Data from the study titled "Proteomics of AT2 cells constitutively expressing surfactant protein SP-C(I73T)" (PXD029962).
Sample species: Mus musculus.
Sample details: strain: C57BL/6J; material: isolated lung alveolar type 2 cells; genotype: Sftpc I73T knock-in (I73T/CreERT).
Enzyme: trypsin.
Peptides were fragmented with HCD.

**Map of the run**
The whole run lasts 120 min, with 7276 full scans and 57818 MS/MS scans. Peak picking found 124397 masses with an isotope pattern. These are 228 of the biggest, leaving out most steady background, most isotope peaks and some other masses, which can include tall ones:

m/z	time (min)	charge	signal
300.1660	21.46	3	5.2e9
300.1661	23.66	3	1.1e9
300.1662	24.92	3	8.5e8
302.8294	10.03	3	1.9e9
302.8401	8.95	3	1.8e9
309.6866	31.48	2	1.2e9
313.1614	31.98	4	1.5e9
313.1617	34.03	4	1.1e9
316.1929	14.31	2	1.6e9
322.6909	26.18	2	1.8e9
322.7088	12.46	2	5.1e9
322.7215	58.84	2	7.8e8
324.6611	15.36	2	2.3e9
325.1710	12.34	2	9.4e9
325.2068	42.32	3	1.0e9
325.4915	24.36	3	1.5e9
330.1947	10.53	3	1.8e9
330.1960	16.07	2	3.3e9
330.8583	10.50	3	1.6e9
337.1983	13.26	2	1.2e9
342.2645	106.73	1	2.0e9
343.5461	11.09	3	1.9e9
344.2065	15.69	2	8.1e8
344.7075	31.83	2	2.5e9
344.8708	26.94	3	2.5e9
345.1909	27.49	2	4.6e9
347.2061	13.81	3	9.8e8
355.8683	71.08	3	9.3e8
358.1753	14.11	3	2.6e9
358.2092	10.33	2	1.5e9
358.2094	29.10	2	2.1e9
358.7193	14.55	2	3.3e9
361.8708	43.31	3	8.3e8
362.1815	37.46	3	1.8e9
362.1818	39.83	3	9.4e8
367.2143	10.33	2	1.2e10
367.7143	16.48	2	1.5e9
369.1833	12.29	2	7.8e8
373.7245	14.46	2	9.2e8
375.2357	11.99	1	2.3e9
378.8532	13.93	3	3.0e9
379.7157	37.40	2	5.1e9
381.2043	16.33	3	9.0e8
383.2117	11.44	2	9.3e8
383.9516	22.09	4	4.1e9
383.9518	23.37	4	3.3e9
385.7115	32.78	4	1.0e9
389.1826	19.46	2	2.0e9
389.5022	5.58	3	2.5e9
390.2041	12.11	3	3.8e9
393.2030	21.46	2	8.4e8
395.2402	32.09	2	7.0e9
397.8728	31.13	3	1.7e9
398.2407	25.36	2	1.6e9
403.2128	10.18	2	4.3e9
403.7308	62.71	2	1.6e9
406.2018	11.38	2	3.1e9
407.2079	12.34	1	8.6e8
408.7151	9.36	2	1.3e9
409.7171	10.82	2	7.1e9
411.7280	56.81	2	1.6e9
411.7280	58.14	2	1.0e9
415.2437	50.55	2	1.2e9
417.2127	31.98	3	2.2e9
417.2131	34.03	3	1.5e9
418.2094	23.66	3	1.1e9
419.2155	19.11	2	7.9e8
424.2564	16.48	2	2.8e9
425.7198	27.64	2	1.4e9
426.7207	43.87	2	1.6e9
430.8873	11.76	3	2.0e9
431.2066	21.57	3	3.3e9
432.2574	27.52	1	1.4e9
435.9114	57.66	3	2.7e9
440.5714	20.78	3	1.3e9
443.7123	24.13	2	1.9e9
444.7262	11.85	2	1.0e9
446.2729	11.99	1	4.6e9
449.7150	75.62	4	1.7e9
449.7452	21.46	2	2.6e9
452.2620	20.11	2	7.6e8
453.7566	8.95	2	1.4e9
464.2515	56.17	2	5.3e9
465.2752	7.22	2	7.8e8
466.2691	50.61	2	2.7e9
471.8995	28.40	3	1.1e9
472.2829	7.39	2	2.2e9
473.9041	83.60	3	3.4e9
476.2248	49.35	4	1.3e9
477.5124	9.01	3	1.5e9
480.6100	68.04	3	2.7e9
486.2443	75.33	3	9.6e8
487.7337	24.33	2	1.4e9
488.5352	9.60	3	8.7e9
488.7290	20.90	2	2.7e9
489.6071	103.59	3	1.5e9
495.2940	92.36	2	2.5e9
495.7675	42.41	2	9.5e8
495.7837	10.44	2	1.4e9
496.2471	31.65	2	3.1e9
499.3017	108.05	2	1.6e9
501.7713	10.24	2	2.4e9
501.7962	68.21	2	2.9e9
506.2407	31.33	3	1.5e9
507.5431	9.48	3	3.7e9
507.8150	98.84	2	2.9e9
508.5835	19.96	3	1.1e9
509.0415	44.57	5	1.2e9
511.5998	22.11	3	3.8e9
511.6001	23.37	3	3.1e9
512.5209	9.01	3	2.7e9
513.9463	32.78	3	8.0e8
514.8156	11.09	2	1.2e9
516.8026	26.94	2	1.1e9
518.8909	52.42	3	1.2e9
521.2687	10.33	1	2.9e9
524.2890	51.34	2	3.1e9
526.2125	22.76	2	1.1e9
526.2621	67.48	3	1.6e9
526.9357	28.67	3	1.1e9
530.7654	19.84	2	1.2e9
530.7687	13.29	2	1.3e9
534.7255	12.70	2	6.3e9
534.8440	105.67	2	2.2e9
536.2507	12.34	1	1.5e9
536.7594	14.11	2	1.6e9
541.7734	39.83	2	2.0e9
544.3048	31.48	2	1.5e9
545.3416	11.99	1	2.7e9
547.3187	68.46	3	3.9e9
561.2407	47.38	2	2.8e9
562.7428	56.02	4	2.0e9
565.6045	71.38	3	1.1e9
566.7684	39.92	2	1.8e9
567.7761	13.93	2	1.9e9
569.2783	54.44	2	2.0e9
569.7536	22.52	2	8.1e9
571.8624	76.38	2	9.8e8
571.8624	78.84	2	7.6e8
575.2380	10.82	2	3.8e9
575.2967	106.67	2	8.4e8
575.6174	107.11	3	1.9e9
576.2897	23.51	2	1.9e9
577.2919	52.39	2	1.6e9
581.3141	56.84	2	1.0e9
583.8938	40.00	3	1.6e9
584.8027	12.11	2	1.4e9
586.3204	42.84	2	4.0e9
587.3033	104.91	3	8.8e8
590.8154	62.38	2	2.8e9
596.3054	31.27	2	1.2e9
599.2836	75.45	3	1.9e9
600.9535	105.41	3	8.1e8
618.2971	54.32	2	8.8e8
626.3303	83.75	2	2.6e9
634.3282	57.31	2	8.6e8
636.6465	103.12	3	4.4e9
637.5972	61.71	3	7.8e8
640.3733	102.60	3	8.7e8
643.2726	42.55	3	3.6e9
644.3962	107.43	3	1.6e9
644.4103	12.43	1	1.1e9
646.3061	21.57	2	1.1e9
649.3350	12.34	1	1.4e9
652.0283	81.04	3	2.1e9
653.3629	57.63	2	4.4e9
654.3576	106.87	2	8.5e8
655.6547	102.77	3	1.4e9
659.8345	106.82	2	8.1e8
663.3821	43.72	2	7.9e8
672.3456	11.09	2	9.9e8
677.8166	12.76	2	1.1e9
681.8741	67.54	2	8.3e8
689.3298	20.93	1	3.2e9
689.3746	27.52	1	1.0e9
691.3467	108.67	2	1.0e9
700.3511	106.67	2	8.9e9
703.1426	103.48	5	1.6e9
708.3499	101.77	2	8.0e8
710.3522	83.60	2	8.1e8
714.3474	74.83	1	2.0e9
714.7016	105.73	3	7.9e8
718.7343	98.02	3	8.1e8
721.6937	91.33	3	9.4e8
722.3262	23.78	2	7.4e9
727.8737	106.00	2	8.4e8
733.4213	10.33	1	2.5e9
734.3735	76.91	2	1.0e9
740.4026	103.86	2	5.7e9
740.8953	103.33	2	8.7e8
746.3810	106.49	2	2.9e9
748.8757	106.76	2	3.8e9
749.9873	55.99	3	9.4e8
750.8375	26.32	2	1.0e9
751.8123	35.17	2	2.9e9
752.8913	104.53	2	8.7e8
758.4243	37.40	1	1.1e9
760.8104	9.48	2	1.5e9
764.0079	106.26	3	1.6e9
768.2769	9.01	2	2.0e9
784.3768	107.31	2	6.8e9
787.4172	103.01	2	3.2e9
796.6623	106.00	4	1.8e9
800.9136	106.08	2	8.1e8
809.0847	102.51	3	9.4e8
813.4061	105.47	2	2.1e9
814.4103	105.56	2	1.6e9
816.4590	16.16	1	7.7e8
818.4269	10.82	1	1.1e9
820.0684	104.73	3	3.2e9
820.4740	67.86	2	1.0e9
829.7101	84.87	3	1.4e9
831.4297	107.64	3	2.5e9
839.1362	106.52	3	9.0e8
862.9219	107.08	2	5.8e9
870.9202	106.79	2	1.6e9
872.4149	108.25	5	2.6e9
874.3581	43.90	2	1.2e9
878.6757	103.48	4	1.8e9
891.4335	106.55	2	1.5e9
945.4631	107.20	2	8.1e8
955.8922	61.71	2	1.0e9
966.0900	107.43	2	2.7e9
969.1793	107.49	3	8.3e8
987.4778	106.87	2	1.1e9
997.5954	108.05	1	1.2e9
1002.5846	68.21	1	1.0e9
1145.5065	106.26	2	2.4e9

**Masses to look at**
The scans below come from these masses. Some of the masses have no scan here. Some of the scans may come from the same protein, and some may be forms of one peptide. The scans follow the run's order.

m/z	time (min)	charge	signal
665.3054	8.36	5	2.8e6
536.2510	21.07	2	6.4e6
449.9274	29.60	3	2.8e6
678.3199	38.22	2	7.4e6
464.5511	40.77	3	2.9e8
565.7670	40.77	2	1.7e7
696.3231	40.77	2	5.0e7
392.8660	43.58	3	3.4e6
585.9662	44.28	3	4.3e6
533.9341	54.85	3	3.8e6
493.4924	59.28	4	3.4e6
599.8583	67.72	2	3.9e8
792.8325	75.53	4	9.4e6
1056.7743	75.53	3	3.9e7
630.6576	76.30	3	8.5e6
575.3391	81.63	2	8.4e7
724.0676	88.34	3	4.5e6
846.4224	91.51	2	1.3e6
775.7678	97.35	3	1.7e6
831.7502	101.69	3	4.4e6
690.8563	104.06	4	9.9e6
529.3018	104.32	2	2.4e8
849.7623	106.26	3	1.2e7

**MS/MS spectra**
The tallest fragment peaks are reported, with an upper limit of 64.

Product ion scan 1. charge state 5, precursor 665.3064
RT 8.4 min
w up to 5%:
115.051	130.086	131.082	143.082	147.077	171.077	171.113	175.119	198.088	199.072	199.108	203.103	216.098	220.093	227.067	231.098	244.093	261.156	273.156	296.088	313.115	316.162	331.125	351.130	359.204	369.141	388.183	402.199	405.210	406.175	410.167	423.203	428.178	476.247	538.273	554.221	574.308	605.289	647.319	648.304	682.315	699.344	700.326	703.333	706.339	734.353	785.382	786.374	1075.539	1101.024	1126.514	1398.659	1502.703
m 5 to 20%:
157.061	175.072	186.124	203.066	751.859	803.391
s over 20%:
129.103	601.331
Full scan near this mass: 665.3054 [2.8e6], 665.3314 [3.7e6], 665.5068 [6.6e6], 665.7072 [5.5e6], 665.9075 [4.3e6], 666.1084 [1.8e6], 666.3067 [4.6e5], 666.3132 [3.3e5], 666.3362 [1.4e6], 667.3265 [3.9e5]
Ranked matches: {"SDQSSTEDSGKPTGGNSGKPTGGDSGKPTEAGSNK": "90%"}
Assigned peaks:
y2: 261.156
y2^2+: 131.082
y4: 405.210
y5: 476.247
y6: 605.289
y7: 706.339
y8: 803.391
y8^2+: 402.199
y11: 1075.539
y11^2+: 538.273
y15^2+: 703.333
y16: 1502.703
y16^2+: 751.859
y24^2+: 1101.024
y24^3+: 734.353
b2: 203.066
b3: 331.125
y1-18: 129.103
y1-17: 130.086
y4-17: 388.183
y8-18: 785.382
b3-18: 313.115
a2: 175.072
int. TGG-18: 198.088
int. TGG: 216.098
int. SGK: 273.156
int. PTGGD: 428.178

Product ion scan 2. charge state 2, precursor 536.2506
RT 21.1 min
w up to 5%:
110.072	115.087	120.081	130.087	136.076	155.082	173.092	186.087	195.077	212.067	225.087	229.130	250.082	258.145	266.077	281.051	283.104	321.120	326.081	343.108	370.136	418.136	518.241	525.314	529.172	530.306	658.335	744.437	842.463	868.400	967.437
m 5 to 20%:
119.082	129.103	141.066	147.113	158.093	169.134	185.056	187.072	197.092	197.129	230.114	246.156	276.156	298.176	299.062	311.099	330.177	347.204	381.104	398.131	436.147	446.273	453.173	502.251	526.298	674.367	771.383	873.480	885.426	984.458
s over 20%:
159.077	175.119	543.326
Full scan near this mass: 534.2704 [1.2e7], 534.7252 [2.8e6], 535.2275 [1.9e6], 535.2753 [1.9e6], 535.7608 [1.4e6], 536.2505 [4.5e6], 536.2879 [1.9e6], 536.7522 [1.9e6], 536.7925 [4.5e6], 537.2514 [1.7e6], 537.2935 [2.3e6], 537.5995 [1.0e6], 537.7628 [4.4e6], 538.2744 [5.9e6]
Ranked matches: {"DANN[Ammonia-loss]MPVTAR": "60%", "DAN[Ammonia-loss]NMPVTAR": "15%"}
The peaks do not settle the modification site.
Assigned peaks, taking the likeliest candidate:
y1: 175.119
y2: 246.156
y3: 347.204
y4: 446.273
y5: 543.326
y6: 674.367
y7: 771.383
y8: 885.426
b2: 187.072
b4: 398.131
b5: 529.172
y1-17: 158.093
y2-17: 229.130
y3-17: 330.177
y5-18: 525.314
y5-17: 526.298
y8-17: 868.400
b3-18: 283.104
b4-17: 381.104
a2: 159.077
a4: 370.136
int. TA-18: 155.082
int. PV-28: 169.134
int. TA: 173.092
int. AN: 186.087
int. PV: 197.129
int. NN[Ammonia-loss]: 212.067
int. PVT: 298.176
int. NN[Ammonia-loss]M: 343.108

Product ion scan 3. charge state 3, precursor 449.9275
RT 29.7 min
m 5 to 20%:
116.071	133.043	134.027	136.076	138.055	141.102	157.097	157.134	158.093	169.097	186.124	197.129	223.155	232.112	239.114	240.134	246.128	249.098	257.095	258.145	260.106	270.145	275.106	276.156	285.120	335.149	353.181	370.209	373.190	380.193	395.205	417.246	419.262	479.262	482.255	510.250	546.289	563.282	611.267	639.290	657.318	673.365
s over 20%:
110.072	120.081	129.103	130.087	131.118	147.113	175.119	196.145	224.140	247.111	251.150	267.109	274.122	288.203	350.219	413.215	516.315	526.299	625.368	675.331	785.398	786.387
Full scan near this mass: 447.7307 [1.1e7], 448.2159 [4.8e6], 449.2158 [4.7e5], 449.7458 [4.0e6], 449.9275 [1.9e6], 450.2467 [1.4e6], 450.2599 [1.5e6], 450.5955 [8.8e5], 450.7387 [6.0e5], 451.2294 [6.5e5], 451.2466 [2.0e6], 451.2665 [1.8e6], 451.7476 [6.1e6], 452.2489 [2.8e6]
Ranked matches: {"GVFTK[Carbamidomethyl]ELPSGKK": "30%", "GVFTKE[Carbamidomethyl]LPSGKK": "10%"}
The peaks do not settle the modification site.
Assigned peaks, taking the likeliest candidate:
y1: 147.113
y4: 419.262
y5: 516.315
b2: 157.097
y1-17: 130.087
a2: 129.103
F immonium: 120.081

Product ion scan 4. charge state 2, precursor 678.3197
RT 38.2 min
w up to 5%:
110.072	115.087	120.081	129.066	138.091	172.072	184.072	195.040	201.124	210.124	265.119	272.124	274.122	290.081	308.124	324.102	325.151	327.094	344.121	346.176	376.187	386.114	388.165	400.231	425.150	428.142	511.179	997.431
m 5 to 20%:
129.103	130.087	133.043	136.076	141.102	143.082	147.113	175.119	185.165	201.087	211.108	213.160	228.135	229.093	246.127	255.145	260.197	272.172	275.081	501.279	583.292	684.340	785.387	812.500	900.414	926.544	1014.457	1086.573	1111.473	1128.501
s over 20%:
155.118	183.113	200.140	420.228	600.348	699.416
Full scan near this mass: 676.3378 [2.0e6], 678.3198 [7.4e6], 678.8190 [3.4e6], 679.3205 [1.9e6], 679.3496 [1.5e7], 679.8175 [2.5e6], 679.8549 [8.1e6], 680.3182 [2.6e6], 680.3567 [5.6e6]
Ranked matches: {"NINNDTTYC[Carbamidomethyl]IK": "99%"}
Assigned peaks:
y1: 147.113
y2: 260.197
y3: 420.228
y4: 583.292
y5: 684.340
y6: 785.387
y7: 900.414
y8: 1014.457
y9: 1128.501
b2: 228.135
y1-18: 129.103
y1-17: 130.087
y8-17: 997.431
y9-17: 1111.473
b2-18: 210.124
b2-17: 211.108
b3-17: 325.151
a2: 200.140
int. NN: 229.093
int. C[Carbamidomethyl]I-28: 246.127
int. TY: 265.119
int. C[Carbamidomethyl]I: 274.122
int. YC[Carbamidomethyl]: 324.102
int. NND: 344.121
int. TYC[Carbamidomethyl]: 425.150
C(cam) immonium: 133.043
Y immonium: 136.076

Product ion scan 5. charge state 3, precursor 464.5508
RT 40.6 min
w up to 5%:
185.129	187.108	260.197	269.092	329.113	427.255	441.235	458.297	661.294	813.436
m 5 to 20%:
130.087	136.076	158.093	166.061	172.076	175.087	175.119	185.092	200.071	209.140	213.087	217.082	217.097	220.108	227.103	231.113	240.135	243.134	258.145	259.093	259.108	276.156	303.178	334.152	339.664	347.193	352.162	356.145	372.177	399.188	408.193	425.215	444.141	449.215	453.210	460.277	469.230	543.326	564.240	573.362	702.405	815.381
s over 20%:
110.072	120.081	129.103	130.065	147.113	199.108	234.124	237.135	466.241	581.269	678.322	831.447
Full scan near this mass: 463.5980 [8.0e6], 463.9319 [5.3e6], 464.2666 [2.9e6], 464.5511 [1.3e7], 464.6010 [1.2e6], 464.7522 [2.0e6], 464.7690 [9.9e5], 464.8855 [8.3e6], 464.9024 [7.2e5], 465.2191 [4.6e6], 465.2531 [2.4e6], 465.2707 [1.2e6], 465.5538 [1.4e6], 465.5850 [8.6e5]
Ranked matches: {"NFTDVHPDYGAR": "99%"}
Assigned peaks:
y1: 175.119
y3: 303.178
y4: 466.241
y5: 581.269
y6: 678.322
y6^2+: 339.664
y7: 815.381
y7^2+: 408.193
y1-17: 158.093
y4-17: 449.215
y5-17: 564.240
y6-17: 661.294
y7-18^2+: 399.188
a2: 234.124
int. PD-28: 185.092
int. VH-28: 209.140
int. PD: 213.087
int. TD: 217.082
int. VH: 237.135
int. DVH: 352.162
int. TDVH: 453.210
H immonium: 110.072
F immonium: 120.081
Y immonium: 136.076

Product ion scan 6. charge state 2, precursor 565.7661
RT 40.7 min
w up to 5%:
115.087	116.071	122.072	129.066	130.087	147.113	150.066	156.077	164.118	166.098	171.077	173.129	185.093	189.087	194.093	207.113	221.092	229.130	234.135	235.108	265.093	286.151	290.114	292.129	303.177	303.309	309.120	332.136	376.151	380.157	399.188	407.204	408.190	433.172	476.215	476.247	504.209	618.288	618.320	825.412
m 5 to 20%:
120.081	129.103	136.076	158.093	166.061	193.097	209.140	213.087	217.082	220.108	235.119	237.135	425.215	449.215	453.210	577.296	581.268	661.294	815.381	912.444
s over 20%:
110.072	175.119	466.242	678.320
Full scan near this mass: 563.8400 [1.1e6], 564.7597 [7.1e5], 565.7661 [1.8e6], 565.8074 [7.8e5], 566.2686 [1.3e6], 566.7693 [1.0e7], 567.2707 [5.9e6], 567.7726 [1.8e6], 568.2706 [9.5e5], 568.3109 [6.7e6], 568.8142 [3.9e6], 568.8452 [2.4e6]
Relative to scan 5, this peptide measures about 261.11 Da lighter. The two peak together, so the shorter may have broken off the longer in the ion source. The peaks in common include scan 5's y1, y3, y4, y5, y6, y7 and y7^2+.
Ranked matches: {"TDVHPDYGAR": "99%"}
Assigned peaks:
y1: 175.119
y3: 303.177
y4: 466.242
y5: 581.268
y6: 678.320
y7: 815.381
y7^2+: 408.190
b2: 217.082
b4: 453.210
y1-17: 158.093
y2-17: 229.130
y3-17: 286.151
y4-17: 449.215
y6-17: 661.294
y7-18^2+: 399.188
a2: 189.087
a4: 425.215
int. GA: 129.066
int. PD-28: 185.093
int. YG-28: 193.097
int. VH-28: 209.140
int. PD: 213.087
int. YG: 221.092
int. HP: 235.119
int. VH: 237.135
int. YGA: 292.129
int. PDY: 376.151
int. PDYG: 433.172
int. PDYGA: 504.209
H immonium: 110.072
Y immonium: 136.076

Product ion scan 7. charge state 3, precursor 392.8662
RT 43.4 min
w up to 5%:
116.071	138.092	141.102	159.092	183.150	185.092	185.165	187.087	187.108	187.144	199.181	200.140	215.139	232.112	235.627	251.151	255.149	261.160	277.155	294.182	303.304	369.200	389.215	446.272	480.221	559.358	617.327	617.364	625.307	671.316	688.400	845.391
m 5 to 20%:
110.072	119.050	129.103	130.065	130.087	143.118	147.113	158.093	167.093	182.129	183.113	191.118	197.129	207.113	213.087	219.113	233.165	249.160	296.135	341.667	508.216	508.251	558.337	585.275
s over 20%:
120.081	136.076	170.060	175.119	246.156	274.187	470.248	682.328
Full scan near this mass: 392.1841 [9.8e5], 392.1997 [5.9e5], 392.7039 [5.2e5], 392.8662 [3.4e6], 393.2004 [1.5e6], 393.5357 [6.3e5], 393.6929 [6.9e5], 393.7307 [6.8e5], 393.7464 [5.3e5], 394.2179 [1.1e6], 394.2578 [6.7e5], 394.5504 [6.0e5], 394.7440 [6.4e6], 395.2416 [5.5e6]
Ranked matches: {"LFAYPDTH[Carbamidomethyl]R": "75%"}
Assigned peaks:
y1: 175.119
y2: 369.200
y3: 470.248
y3^2+: 235.627
y4: 585.275
y5: 682.328
y5^2+: 341.667
y6: 845.391
b2: 261.160
y1-17: 158.093
a2: 233.165
int. PD-28: 185.092
int. FA-28: 191.118
int. PD: 213.087
int. FA: 219.113
int. TH[Carbamidomethyl]: 296.135
int. PDTH[Carbamidomethyl]: 508.216
H immonium: 110.072
F immonium: 120.081
Y immonium: 136.076

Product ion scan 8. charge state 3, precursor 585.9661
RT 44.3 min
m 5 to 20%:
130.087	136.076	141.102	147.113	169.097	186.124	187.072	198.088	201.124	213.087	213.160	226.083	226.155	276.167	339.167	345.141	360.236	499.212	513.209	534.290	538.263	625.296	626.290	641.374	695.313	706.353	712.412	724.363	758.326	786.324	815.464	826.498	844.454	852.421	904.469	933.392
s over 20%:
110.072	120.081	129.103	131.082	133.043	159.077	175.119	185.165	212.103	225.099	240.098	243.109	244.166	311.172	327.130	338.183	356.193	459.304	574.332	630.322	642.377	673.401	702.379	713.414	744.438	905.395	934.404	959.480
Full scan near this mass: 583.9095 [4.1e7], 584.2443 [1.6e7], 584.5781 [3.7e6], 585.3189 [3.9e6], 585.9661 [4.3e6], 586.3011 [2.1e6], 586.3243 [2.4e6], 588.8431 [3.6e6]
Ranked matches: {"SALEHSVQC[Carbamidomethyl]AVDVK[Carbamidomethyl]R": "90%"}
Assigned peaks:
y1: 175.119
y2: 360.236
y3: 459.304
y4: 574.332
y5: 673.401
y6: 744.438
y7: 904.469
b2: 159.077
b5: 538.263
b6: 625.296
b7: 724.363
b8: 852.421
b7-18: 706.353
a2: 131.082
a3: 244.166
H immonium: 110.072
C(cam) immonium: 133.043

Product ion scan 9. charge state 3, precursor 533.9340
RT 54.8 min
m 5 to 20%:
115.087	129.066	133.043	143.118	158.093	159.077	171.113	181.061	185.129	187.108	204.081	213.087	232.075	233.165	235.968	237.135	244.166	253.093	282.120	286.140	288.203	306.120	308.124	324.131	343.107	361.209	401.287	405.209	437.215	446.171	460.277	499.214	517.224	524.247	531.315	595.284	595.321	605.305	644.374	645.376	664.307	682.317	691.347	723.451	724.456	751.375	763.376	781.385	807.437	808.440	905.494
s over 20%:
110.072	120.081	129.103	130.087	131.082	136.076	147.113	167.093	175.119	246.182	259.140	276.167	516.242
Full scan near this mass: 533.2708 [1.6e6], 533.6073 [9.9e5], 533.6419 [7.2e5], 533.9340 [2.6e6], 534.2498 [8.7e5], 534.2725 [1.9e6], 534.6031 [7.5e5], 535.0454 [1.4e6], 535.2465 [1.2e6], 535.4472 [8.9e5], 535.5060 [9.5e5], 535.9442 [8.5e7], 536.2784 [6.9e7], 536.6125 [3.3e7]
Ranked matches: {"SALEH[Carbamidomethyl]SVQC[Carbamidomethyl]AVDVK": "55%", "SALE[Carbamidomethyl]HSVQC[Carbamidomethyl]AVDVK": "10%", "[Carbamidomethyl]-SALEHSVQC[Carbamidomethyl]AVDVK": "5%"}
The peaks do not settle the modification site.
Assigned peaks, taking the likeliest candidate:
y1: 147.113
y2: 246.182
y3: 361.209
y4: 460.277
y5: 531.315
y6: 691.347
b2: 159.077
b5: 595.284
b6: 682.317
b7: 781.385
y1-18: 129.103
y1-17: 130.087
b6-18: 664.307
b7-18: 763.376
a2: 131.082
a3: 244.166
int. AVD: 286.140
int. LEH[Carbamidomethyl]: 437.215
int. C[Carbamidomethyl]AVD: 446.171
int. LEH[Carbamidomethyl]S: 524.247
H immonium: 110.072
C(cam) immonium: 133.043

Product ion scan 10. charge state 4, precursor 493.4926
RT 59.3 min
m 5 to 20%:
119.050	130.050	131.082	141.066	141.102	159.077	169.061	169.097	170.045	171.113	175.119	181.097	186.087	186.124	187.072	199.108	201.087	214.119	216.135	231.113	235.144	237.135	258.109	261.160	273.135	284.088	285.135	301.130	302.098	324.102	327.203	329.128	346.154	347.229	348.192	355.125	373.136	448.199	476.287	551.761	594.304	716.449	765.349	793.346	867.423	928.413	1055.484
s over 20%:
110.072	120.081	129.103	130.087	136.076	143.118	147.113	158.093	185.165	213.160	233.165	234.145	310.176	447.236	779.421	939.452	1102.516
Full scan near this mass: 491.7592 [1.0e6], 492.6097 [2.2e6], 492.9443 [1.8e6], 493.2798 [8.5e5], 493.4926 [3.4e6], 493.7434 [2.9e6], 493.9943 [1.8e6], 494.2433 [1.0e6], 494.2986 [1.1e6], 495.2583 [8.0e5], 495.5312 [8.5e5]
Ranked matches: {"LVNADGEAVYC[Carbamidomethyl]K[Carbamidomethyl]FHYK": "90%"}
Assigned peaks:
y1: 147.113
y2: 310.176
y3: 447.236
y4: 594.304
y5: 779.421
y6: 939.452
y7: 1102.516
y7^2+: 551.761
b2: 213.160
b3: 327.203
y1-18: 129.103
y1-17: 130.087
a2: 185.165
int. AV-28: 143.118
int. NA-28: 158.093
int. AD-28: 159.077
int. AV: 171.113
int. NA: 186.087
int. VN-28: 186.124
int. AD: 187.072
int. EA: 201.087
int. VN: 214.119
int. GEA: 258.109
int. HY-28: 273.135
int. DGE-18: 284.088
int. FH: 285.135
int. HY: 301.130
int. DGE: 302.098
int. YC[Carbamidomethyl]: 324.102
int. C[Carbamidomethyl]K[Carbamidomethyl]: 346.154
int. ADGE: 373.136
int. FHY: 448.199
H immonium: 110.072
F immonium: 120.081
Y immonium: 136.076

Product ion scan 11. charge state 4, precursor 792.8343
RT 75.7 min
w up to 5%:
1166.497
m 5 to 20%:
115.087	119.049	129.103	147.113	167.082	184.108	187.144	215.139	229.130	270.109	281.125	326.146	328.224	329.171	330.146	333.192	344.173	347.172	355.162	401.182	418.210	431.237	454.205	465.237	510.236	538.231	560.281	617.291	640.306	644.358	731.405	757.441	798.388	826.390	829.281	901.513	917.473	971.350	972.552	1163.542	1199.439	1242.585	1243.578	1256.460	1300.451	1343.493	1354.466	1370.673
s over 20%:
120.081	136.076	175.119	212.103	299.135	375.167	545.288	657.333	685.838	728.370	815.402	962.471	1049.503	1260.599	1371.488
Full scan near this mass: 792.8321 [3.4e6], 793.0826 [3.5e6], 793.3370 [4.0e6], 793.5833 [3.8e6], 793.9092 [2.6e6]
Ranked matches: {"DGPMC[Carbamidomethyl]MHDNQGGAPNYYPNSFSAPEQQR": "99%"}
Assigned peaks:
y1: 175.119
y3: 431.237
y4: 560.281
y5: 657.333
y5^2+: 329.171
y6: 728.370
y7: 815.402
y8: 962.471
y9: 1049.503
y10: 1163.542
y11: 1260.599
b3: 270.109
b7: 829.281
b12: 1300.451
b13: 1371.488
y5-17: 640.306
y11-18: 1242.585
y11-17: 1243.578
b13-17: 1354.466
a13: 1343.493
int. PN-28: 184.108
int. PN: 212.103
int. PNS-18: 281.125
int. PNS: 299.135
int. PEQ: 355.162
int. PNY: 375.167
int. PNYY: 538.231
F immonium: 120.081
Y immonium: 136.076

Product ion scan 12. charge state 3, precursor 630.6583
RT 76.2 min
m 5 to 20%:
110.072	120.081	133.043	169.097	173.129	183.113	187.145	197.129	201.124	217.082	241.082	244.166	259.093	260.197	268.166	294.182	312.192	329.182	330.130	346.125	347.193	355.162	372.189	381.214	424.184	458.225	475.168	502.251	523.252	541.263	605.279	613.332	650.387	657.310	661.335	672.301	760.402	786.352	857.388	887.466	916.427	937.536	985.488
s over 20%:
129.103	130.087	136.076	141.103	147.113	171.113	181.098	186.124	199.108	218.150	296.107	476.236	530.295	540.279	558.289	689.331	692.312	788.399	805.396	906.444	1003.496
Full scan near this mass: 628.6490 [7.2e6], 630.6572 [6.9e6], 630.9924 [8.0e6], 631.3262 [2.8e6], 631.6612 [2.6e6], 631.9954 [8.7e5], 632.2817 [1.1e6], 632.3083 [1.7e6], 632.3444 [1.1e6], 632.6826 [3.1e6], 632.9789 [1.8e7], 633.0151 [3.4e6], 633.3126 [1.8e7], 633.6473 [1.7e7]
Ranked matches: {"[Carbamidomethyl]-KGESVMVVPTLSEEEAK": "65%", "K[Carbamidomethyl]GESVMVVPTLSEEEAK": "5%"}
The peaks do not settle the modification site.
Assigned peaks, taking the likeliest candidate:
y1: 147.113
y2: 218.150
y3: 347.193
y4: 476.236
y5: 605.279
y6: 692.312
y7: 805.396
y8: 906.444
y9: 1003.496
y9^2+: 502.251
b1: 186.124
b3: 372.189
b5: 558.289
b6: 689.331
b7: 788.399
b8: 887.466
y1-18: 129.103
y1-17: 130.087
y2-17: 201.124
y3-18: 329.182
y4-18: 458.225
y9-18: 985.488
b3-17: 355.162
b5-18: 540.279
b5-17: 541.263
b6-17: 672.301
a5: 530.295
a6: 661.335
a7: 760.402
int. PT-28: 171.113
int. PT-18: 181.098
int. VP: 197.129
int. PT: 199.108
int. ES: 217.082
int. EE-18: 241.082
int. EE: 259.093
int. PTL-18: 294.182
int. PTL: 312.192
int. EEA: 330.130
int. SEE: 346.125
int. SEEE: 475.168
int. PTLSEE: 657.310

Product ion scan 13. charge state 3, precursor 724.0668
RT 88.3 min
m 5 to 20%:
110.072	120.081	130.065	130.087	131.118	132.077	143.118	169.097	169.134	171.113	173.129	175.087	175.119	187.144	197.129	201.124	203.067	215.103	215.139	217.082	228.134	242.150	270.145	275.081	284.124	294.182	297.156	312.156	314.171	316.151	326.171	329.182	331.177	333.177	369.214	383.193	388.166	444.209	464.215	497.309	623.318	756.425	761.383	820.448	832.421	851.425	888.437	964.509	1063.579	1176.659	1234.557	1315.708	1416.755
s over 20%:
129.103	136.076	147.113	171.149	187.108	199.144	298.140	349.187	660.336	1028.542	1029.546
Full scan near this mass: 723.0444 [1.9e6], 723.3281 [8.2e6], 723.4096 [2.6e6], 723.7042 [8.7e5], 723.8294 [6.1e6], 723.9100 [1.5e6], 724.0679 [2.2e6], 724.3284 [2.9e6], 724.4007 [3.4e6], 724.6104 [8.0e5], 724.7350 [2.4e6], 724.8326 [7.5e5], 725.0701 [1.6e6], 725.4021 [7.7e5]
Ranked matches: {"VVDSLQLTGTKPVATPVDW[Oxidation]K": "40%"}
Assigned peaks:
y1: 147.113
y2: 349.187
y3: 464.215
y5: 660.336
y6: 761.383
y7: 832.421
y9: 1028.542
b2: 199.144
b3: 314.171
y1-18: 129.103
y1-17: 130.087
y2-18: 331.177
b4-18: 383.193
a2: 171.149
int. ATP: 270.145
int. DSL-18: 298.140
int. PVD: 312.156
int. DSL: 316.151
int. SLQ: 329.182
int. PVAT: 369.214
int. DSLQ: 444.209

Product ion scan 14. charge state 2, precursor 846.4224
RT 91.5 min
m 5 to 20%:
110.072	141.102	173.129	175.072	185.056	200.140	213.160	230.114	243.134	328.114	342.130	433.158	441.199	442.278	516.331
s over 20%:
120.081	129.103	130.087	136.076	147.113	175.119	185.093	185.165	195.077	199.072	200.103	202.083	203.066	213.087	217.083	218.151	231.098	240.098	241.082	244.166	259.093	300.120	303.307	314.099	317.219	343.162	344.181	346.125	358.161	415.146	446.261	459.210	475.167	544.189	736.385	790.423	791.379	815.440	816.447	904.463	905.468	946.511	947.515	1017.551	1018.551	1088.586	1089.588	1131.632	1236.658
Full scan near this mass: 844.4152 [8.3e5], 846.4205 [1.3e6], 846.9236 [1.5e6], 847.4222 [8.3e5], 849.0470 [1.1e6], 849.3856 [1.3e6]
Ranked matches: {"DSETELLLSEEEVAK": "90%"}
Assigned peaks:
y1: 147.113
y2: 218.151
y3: 317.219
y4: 446.261
y7: 791.379
y8: 904.463
y9: 1017.551
b2: 203.066
b4: 433.158
y1-18: 129.103
y1-17: 130.087
y2-18: 200.140
y13-18^2+: 736.385
b2-18: 185.056
b3-18: 314.099
b4-18: 415.146
b5-18: 544.189
a2: 175.072
int. SEE-18: 328.114
int. TEL: 344.181
int. SEE: 346.125
int. EEV: 358.161
int. LSEE: 459.210
int. SEEE: 475.167
y8 13C: 905.468

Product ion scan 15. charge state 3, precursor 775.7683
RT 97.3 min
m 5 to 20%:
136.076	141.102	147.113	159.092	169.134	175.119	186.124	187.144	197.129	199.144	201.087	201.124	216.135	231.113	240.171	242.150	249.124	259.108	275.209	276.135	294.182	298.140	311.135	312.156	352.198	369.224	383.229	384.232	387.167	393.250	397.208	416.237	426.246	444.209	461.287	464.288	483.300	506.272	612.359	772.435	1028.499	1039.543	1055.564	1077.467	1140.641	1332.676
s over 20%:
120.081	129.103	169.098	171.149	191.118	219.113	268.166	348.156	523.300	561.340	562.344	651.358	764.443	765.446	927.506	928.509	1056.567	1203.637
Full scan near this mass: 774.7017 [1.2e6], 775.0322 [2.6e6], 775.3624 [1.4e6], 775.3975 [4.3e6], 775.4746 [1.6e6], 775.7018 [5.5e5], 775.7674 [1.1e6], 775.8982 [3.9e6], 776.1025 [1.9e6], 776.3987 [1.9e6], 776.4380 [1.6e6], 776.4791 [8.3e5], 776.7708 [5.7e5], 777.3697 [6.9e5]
Ranked matches: {"[Carbamyl]-VVDSLQLTGTKPVATPVDWKK": "25%"}
Assigned peaks:
y1: 147.113
y2: 275.209
y3: 461.287
y6: 772.435
y10: 1140.641
b2: 242.150
b4: 444.209
y1-18: 129.103
b10-18: 1039.543
W immonium: 159.092

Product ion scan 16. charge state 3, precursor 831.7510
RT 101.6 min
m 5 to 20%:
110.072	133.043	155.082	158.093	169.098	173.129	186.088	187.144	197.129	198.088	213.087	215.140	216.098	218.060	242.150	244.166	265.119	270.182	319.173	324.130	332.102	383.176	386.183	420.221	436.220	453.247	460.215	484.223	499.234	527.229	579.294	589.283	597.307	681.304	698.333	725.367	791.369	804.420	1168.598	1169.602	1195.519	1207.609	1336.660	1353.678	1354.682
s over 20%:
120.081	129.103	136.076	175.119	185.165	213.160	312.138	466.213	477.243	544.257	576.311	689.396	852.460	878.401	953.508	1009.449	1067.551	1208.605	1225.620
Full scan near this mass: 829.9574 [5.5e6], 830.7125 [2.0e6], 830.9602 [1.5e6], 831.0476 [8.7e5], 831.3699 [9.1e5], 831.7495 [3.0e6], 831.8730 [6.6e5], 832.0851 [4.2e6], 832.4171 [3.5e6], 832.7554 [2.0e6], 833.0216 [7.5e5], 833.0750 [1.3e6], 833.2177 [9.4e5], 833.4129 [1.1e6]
Ranked matches: {"VLGC[Carbamidomethyl]NPGPMTLQGTNTYLVGTGSR": "99%"}
Assigned peaks:
y1: 175.119
y3: 319.173
y4: 420.221
y5: 477.243
y6: 576.311
y7: 689.396
y8: 852.460
y9: 953.508
y10: 1067.551
y11: 1168.598
y12: 1225.620
y13: 1353.678
b2: 213.160
b3: 270.182
b5: 544.257
b7: 698.333
y1-17: 158.093
y5-17: 460.215
y12-18: 1207.609
y13-17: 1336.660
y14-17^2+: 725.367
b5-17: 527.229
b7-17: 681.304
a2: 185.165
int. PG: 155.082
int. QG: 186.088
int. TL-28: 187.144
int. TL-18: 197.129
int. TN-18: 198.088
int. TL: 215.140
int. TN: 216.098
int. GC[Carbamidomethyl]: 218.060
int. LQ: 242.150
int. TY: 265.119
int. GC[Carbamidomethyl]N: 332.102
int. PGPM: 383.176
int. PGPMT: 484.223
int. PGPMTL: 597.307
C(cam) immonium: 133.043
Y immonium: 136.076
y11 13C: 1169.602
y12-18 13C: 1208.605
y13 13C: 1354.682

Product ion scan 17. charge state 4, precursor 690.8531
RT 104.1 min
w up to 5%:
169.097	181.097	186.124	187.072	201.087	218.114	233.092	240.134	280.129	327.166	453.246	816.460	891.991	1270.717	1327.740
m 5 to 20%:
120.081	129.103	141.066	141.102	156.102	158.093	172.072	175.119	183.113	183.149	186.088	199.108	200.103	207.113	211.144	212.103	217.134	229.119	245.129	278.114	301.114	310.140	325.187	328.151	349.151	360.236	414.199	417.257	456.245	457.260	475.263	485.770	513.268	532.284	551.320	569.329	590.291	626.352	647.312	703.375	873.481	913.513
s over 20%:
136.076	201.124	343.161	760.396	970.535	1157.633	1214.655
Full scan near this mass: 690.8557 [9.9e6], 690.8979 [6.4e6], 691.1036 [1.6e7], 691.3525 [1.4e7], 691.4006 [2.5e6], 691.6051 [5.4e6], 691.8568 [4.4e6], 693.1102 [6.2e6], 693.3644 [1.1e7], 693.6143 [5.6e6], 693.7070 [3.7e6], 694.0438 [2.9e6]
Ranked matches: {"DINAYNGETPTEKLPFPIIDDK[Carbamidomethyl]GR": "30%", "DINAYNGETPTEK[Carbamidomethyl]LPFPIIDDKGR": "30%", "DINAYNGETPTE[Carbamidomethyl]KLPFPIIDDKGR": "5%"}
The peaks do not settle the modification site.
Assigned peaks, taking the likeliest candidate:
y1: 175.119
y3: 417.257
y4: 532.284
y5: 647.312
y6: 760.396
y7: 873.481
y8: 970.535
y8^2+: 485.770
y10: 1214.655
y11: 1327.740
y15^2+: 891.991
b2: 229.119
b3: 343.161
b4: 414.199
y1-17: 158.093
a2: 201.124
int. NG: 172.072
int. TP-18: 181.097
int. LP-28: 183.149
int. NA: 186.088
int. GE: 187.072
int. TP: 199.108
int. LP: 211.144
int. PF-28: 217.134
int. PF: 245.129
int. YN: 278.114
int. NGE: 301.114
int. ETP-18: 310.140
int. ETP: 328.151
int. NAY: 349.151
int. PTEK: 456.245
int. PTEKL: 569.329
F immonium: 120.081
Y immonium: 136.076

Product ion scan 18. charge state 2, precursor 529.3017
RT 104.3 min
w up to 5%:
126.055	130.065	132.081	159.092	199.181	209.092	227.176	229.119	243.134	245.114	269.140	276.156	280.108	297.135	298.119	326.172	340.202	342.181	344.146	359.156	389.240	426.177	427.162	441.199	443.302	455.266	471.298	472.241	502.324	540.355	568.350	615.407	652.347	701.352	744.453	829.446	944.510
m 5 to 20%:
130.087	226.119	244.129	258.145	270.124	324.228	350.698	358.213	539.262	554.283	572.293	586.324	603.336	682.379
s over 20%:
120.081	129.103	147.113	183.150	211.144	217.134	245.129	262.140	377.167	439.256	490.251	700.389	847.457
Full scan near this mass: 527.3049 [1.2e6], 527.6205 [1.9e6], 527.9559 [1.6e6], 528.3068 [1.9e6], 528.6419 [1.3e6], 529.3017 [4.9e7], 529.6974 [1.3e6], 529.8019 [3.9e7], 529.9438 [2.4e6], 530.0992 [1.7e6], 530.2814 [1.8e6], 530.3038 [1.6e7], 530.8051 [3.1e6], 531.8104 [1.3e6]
Ranked matches: {"LPFPIIDDK": "99%"}
Assigned peaks:
y1: 147.113
y2: 262.140
y3: 377.167
y4: 490.251
y5: 603.336
y6: 700.389
y6^2+: 350.698
y7: 847.457
y8: 944.510
b2: 211.144
b3: 358.213
b4: 455.266
b5: 568.350
y1-18: 129.103
y1-17: 130.087
y2-18: 244.129
y2-17: 245.114
y3-18: 359.156
y4-18: 472.241
y6-18: 682.379
y6-17^2+: 342.181
y7-18: 829.446
b3-18: 340.202
a2: 183.150
a5: 540.355
int. II-28: 199.181
int. PF-28: 217.134
int. II: 227.176
int. ID: 229.119
int. PF: 245.129
int. PII: 324.228
int. IDD: 344.146
int. PIID: 439.256
int. FPII: 471.298
int. PIIDD: 554.283
F immonium: 120.081

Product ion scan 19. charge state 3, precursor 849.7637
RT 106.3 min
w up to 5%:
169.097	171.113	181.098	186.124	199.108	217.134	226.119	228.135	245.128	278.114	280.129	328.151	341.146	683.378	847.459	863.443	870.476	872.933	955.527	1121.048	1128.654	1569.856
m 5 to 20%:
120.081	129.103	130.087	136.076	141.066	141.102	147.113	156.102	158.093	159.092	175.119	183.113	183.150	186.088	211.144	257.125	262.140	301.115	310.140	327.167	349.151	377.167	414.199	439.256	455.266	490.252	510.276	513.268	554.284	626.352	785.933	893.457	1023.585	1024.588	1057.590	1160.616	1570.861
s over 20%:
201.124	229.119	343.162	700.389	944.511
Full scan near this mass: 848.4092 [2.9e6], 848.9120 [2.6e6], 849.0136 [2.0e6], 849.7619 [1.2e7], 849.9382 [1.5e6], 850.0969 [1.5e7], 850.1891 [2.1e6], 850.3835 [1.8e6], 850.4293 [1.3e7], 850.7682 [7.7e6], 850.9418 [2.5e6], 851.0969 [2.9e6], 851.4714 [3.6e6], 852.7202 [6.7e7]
Against scan 18, this peptide measures about 1489.68 Da heavier. The peaks in common include that scan's y1, y2, y3, y4, y6, y7 and y8.
Ranked matches: {"DINAYNGETPTEK[Carbamidomethyl]LPFPIIDDK": "60%", "DINAYNGETPTE[Carbamidomethyl]KLPFPIIDDK": "10%"}
The peaks do not settle the modification site.
Assigned peaks, taking the likeliest candidate:
y1: 147.113
y2: 262.140
y3: 377.167
y4: 490.252
y6: 700.389
y7: 847.459
y8: 944.511
y9: 1057.590
y13: 1569.856
b2: 229.119
b3: 343.162
b4: 414.199
y1-18: 129.103
y1-17: 130.087
a2: 201.124
int. NA-28: 158.093
int. TP-28: 171.113
int. TP-18: 181.098
int. LP-28: 183.150
int. NA: 186.088
int. TP: 199.108
int. LP: 211.144
int. PF-28: 217.134
int. IN: 228.135
int. PF: 245.128
int. YN: 278.114
int. NGE: 301.115
int. ETP-18: 310.140
int. ETP: 328.151
int. NAY: 349.151
int. PIID: 439.256
int. LPFP: 455.266
int. PTEK[Carbamidomethyl]: 513.268
int. PIIDD: 554.284
int. PTEK[Carbamidomethyl]L: 626.352
int. PFPIID: 683.378
F immonium: 120.081
Y immonium: 136.076
y13 13C: 1570.861

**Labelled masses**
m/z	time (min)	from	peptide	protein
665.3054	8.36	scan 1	SDQSSTEDSGKPTGGNSGKPTGGDSGKPTEAGSNK	Tgoln1
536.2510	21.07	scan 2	DANN[Ammonia-loss]MPVTAR (uncertain)	a variant or close relative of Prdx6, if the peptide is right
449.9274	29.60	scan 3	GVFTK[Carbamidomethyl]ELPSGKK (only a guess)	Prdx6, if the peptide is right
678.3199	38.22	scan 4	NINNDTTYC[Carbamidomethyl]IK	Lactb2
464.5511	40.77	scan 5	NFTDVHPDYGAR	Cat
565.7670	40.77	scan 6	TDVHPDYGAR	Cat
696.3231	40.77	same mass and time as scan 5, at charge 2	NFTDVHPDYGAR	Cat
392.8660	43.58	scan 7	LFAYPDTH[Carbamidomethyl]R (uncertain)	Cat, if the peptide is right
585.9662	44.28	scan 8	SALEHSVQC[Carbamidomethyl]AVDVK[Carbamidomethyl]R	Cat
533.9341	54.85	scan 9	SALEH[Carbamidomethyl]SVQC[Carbamidomethyl]AVDVK (uncertain)	Cat, if the peptide is right
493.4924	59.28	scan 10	LVNADGEAVYC[Carbamidomethyl]K[Carbamidomethyl]FHYK	Cat
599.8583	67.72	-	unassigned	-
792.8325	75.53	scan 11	DGPMC[Carbamidomethyl]MHDNQGGAPNYYPNSFSAPEQQR	Cat
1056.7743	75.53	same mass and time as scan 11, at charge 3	DGPMC[Carbamidomethyl]MHDNQGGAPNYYPNSFSAPEQQR	Cat
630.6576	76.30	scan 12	[Carbamidomethyl]-KGESVMVVPTLSEEEAK (uncertain)	Prdx6, if the peptide is right
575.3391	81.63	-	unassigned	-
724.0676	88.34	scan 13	VVDSLQLTGTKPVATPVDW[Oxidation]K (only a guess)	Prdx6, if the peptide is right
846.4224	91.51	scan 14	DSETELLLSEEEVAK	Ppcs
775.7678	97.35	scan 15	[Carbamyl]-VVDSLQLTGTKPVATPVDWKK (only a guess)	Prdx6, if the peptide is right
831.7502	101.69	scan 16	VLGC[Carbamidomethyl]NPGPMTLQGTNTYLVGTGSR	Lactb2
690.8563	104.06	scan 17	DINAYNGETPTEKLPFPIIDDK[Carbamidomethyl]GR (only a guess)	Prdx6, if the peptide is right
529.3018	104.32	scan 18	LPFPIIDDK	Prdx6
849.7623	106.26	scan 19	DINAYNGETPTEK[Carbamidomethyl]LPFPIIDDK (uncertain)	Prdx6, if the peptide is right

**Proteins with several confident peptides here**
- Scans 4 and 16: 2 peptides of Endoribonuclease LACTB2 (Lactb2, Q99KR3). These scans cover residues 18-41 and 92-102 of its 288 residues.
- Scans 5, 6, 8, 10 and 11: 5 peptides of Catalase (Cat, P24270). These scans cover residues 222-237, 389-431 and 481-492 of its 527 residues. Scans 7 and 9 may belong here too.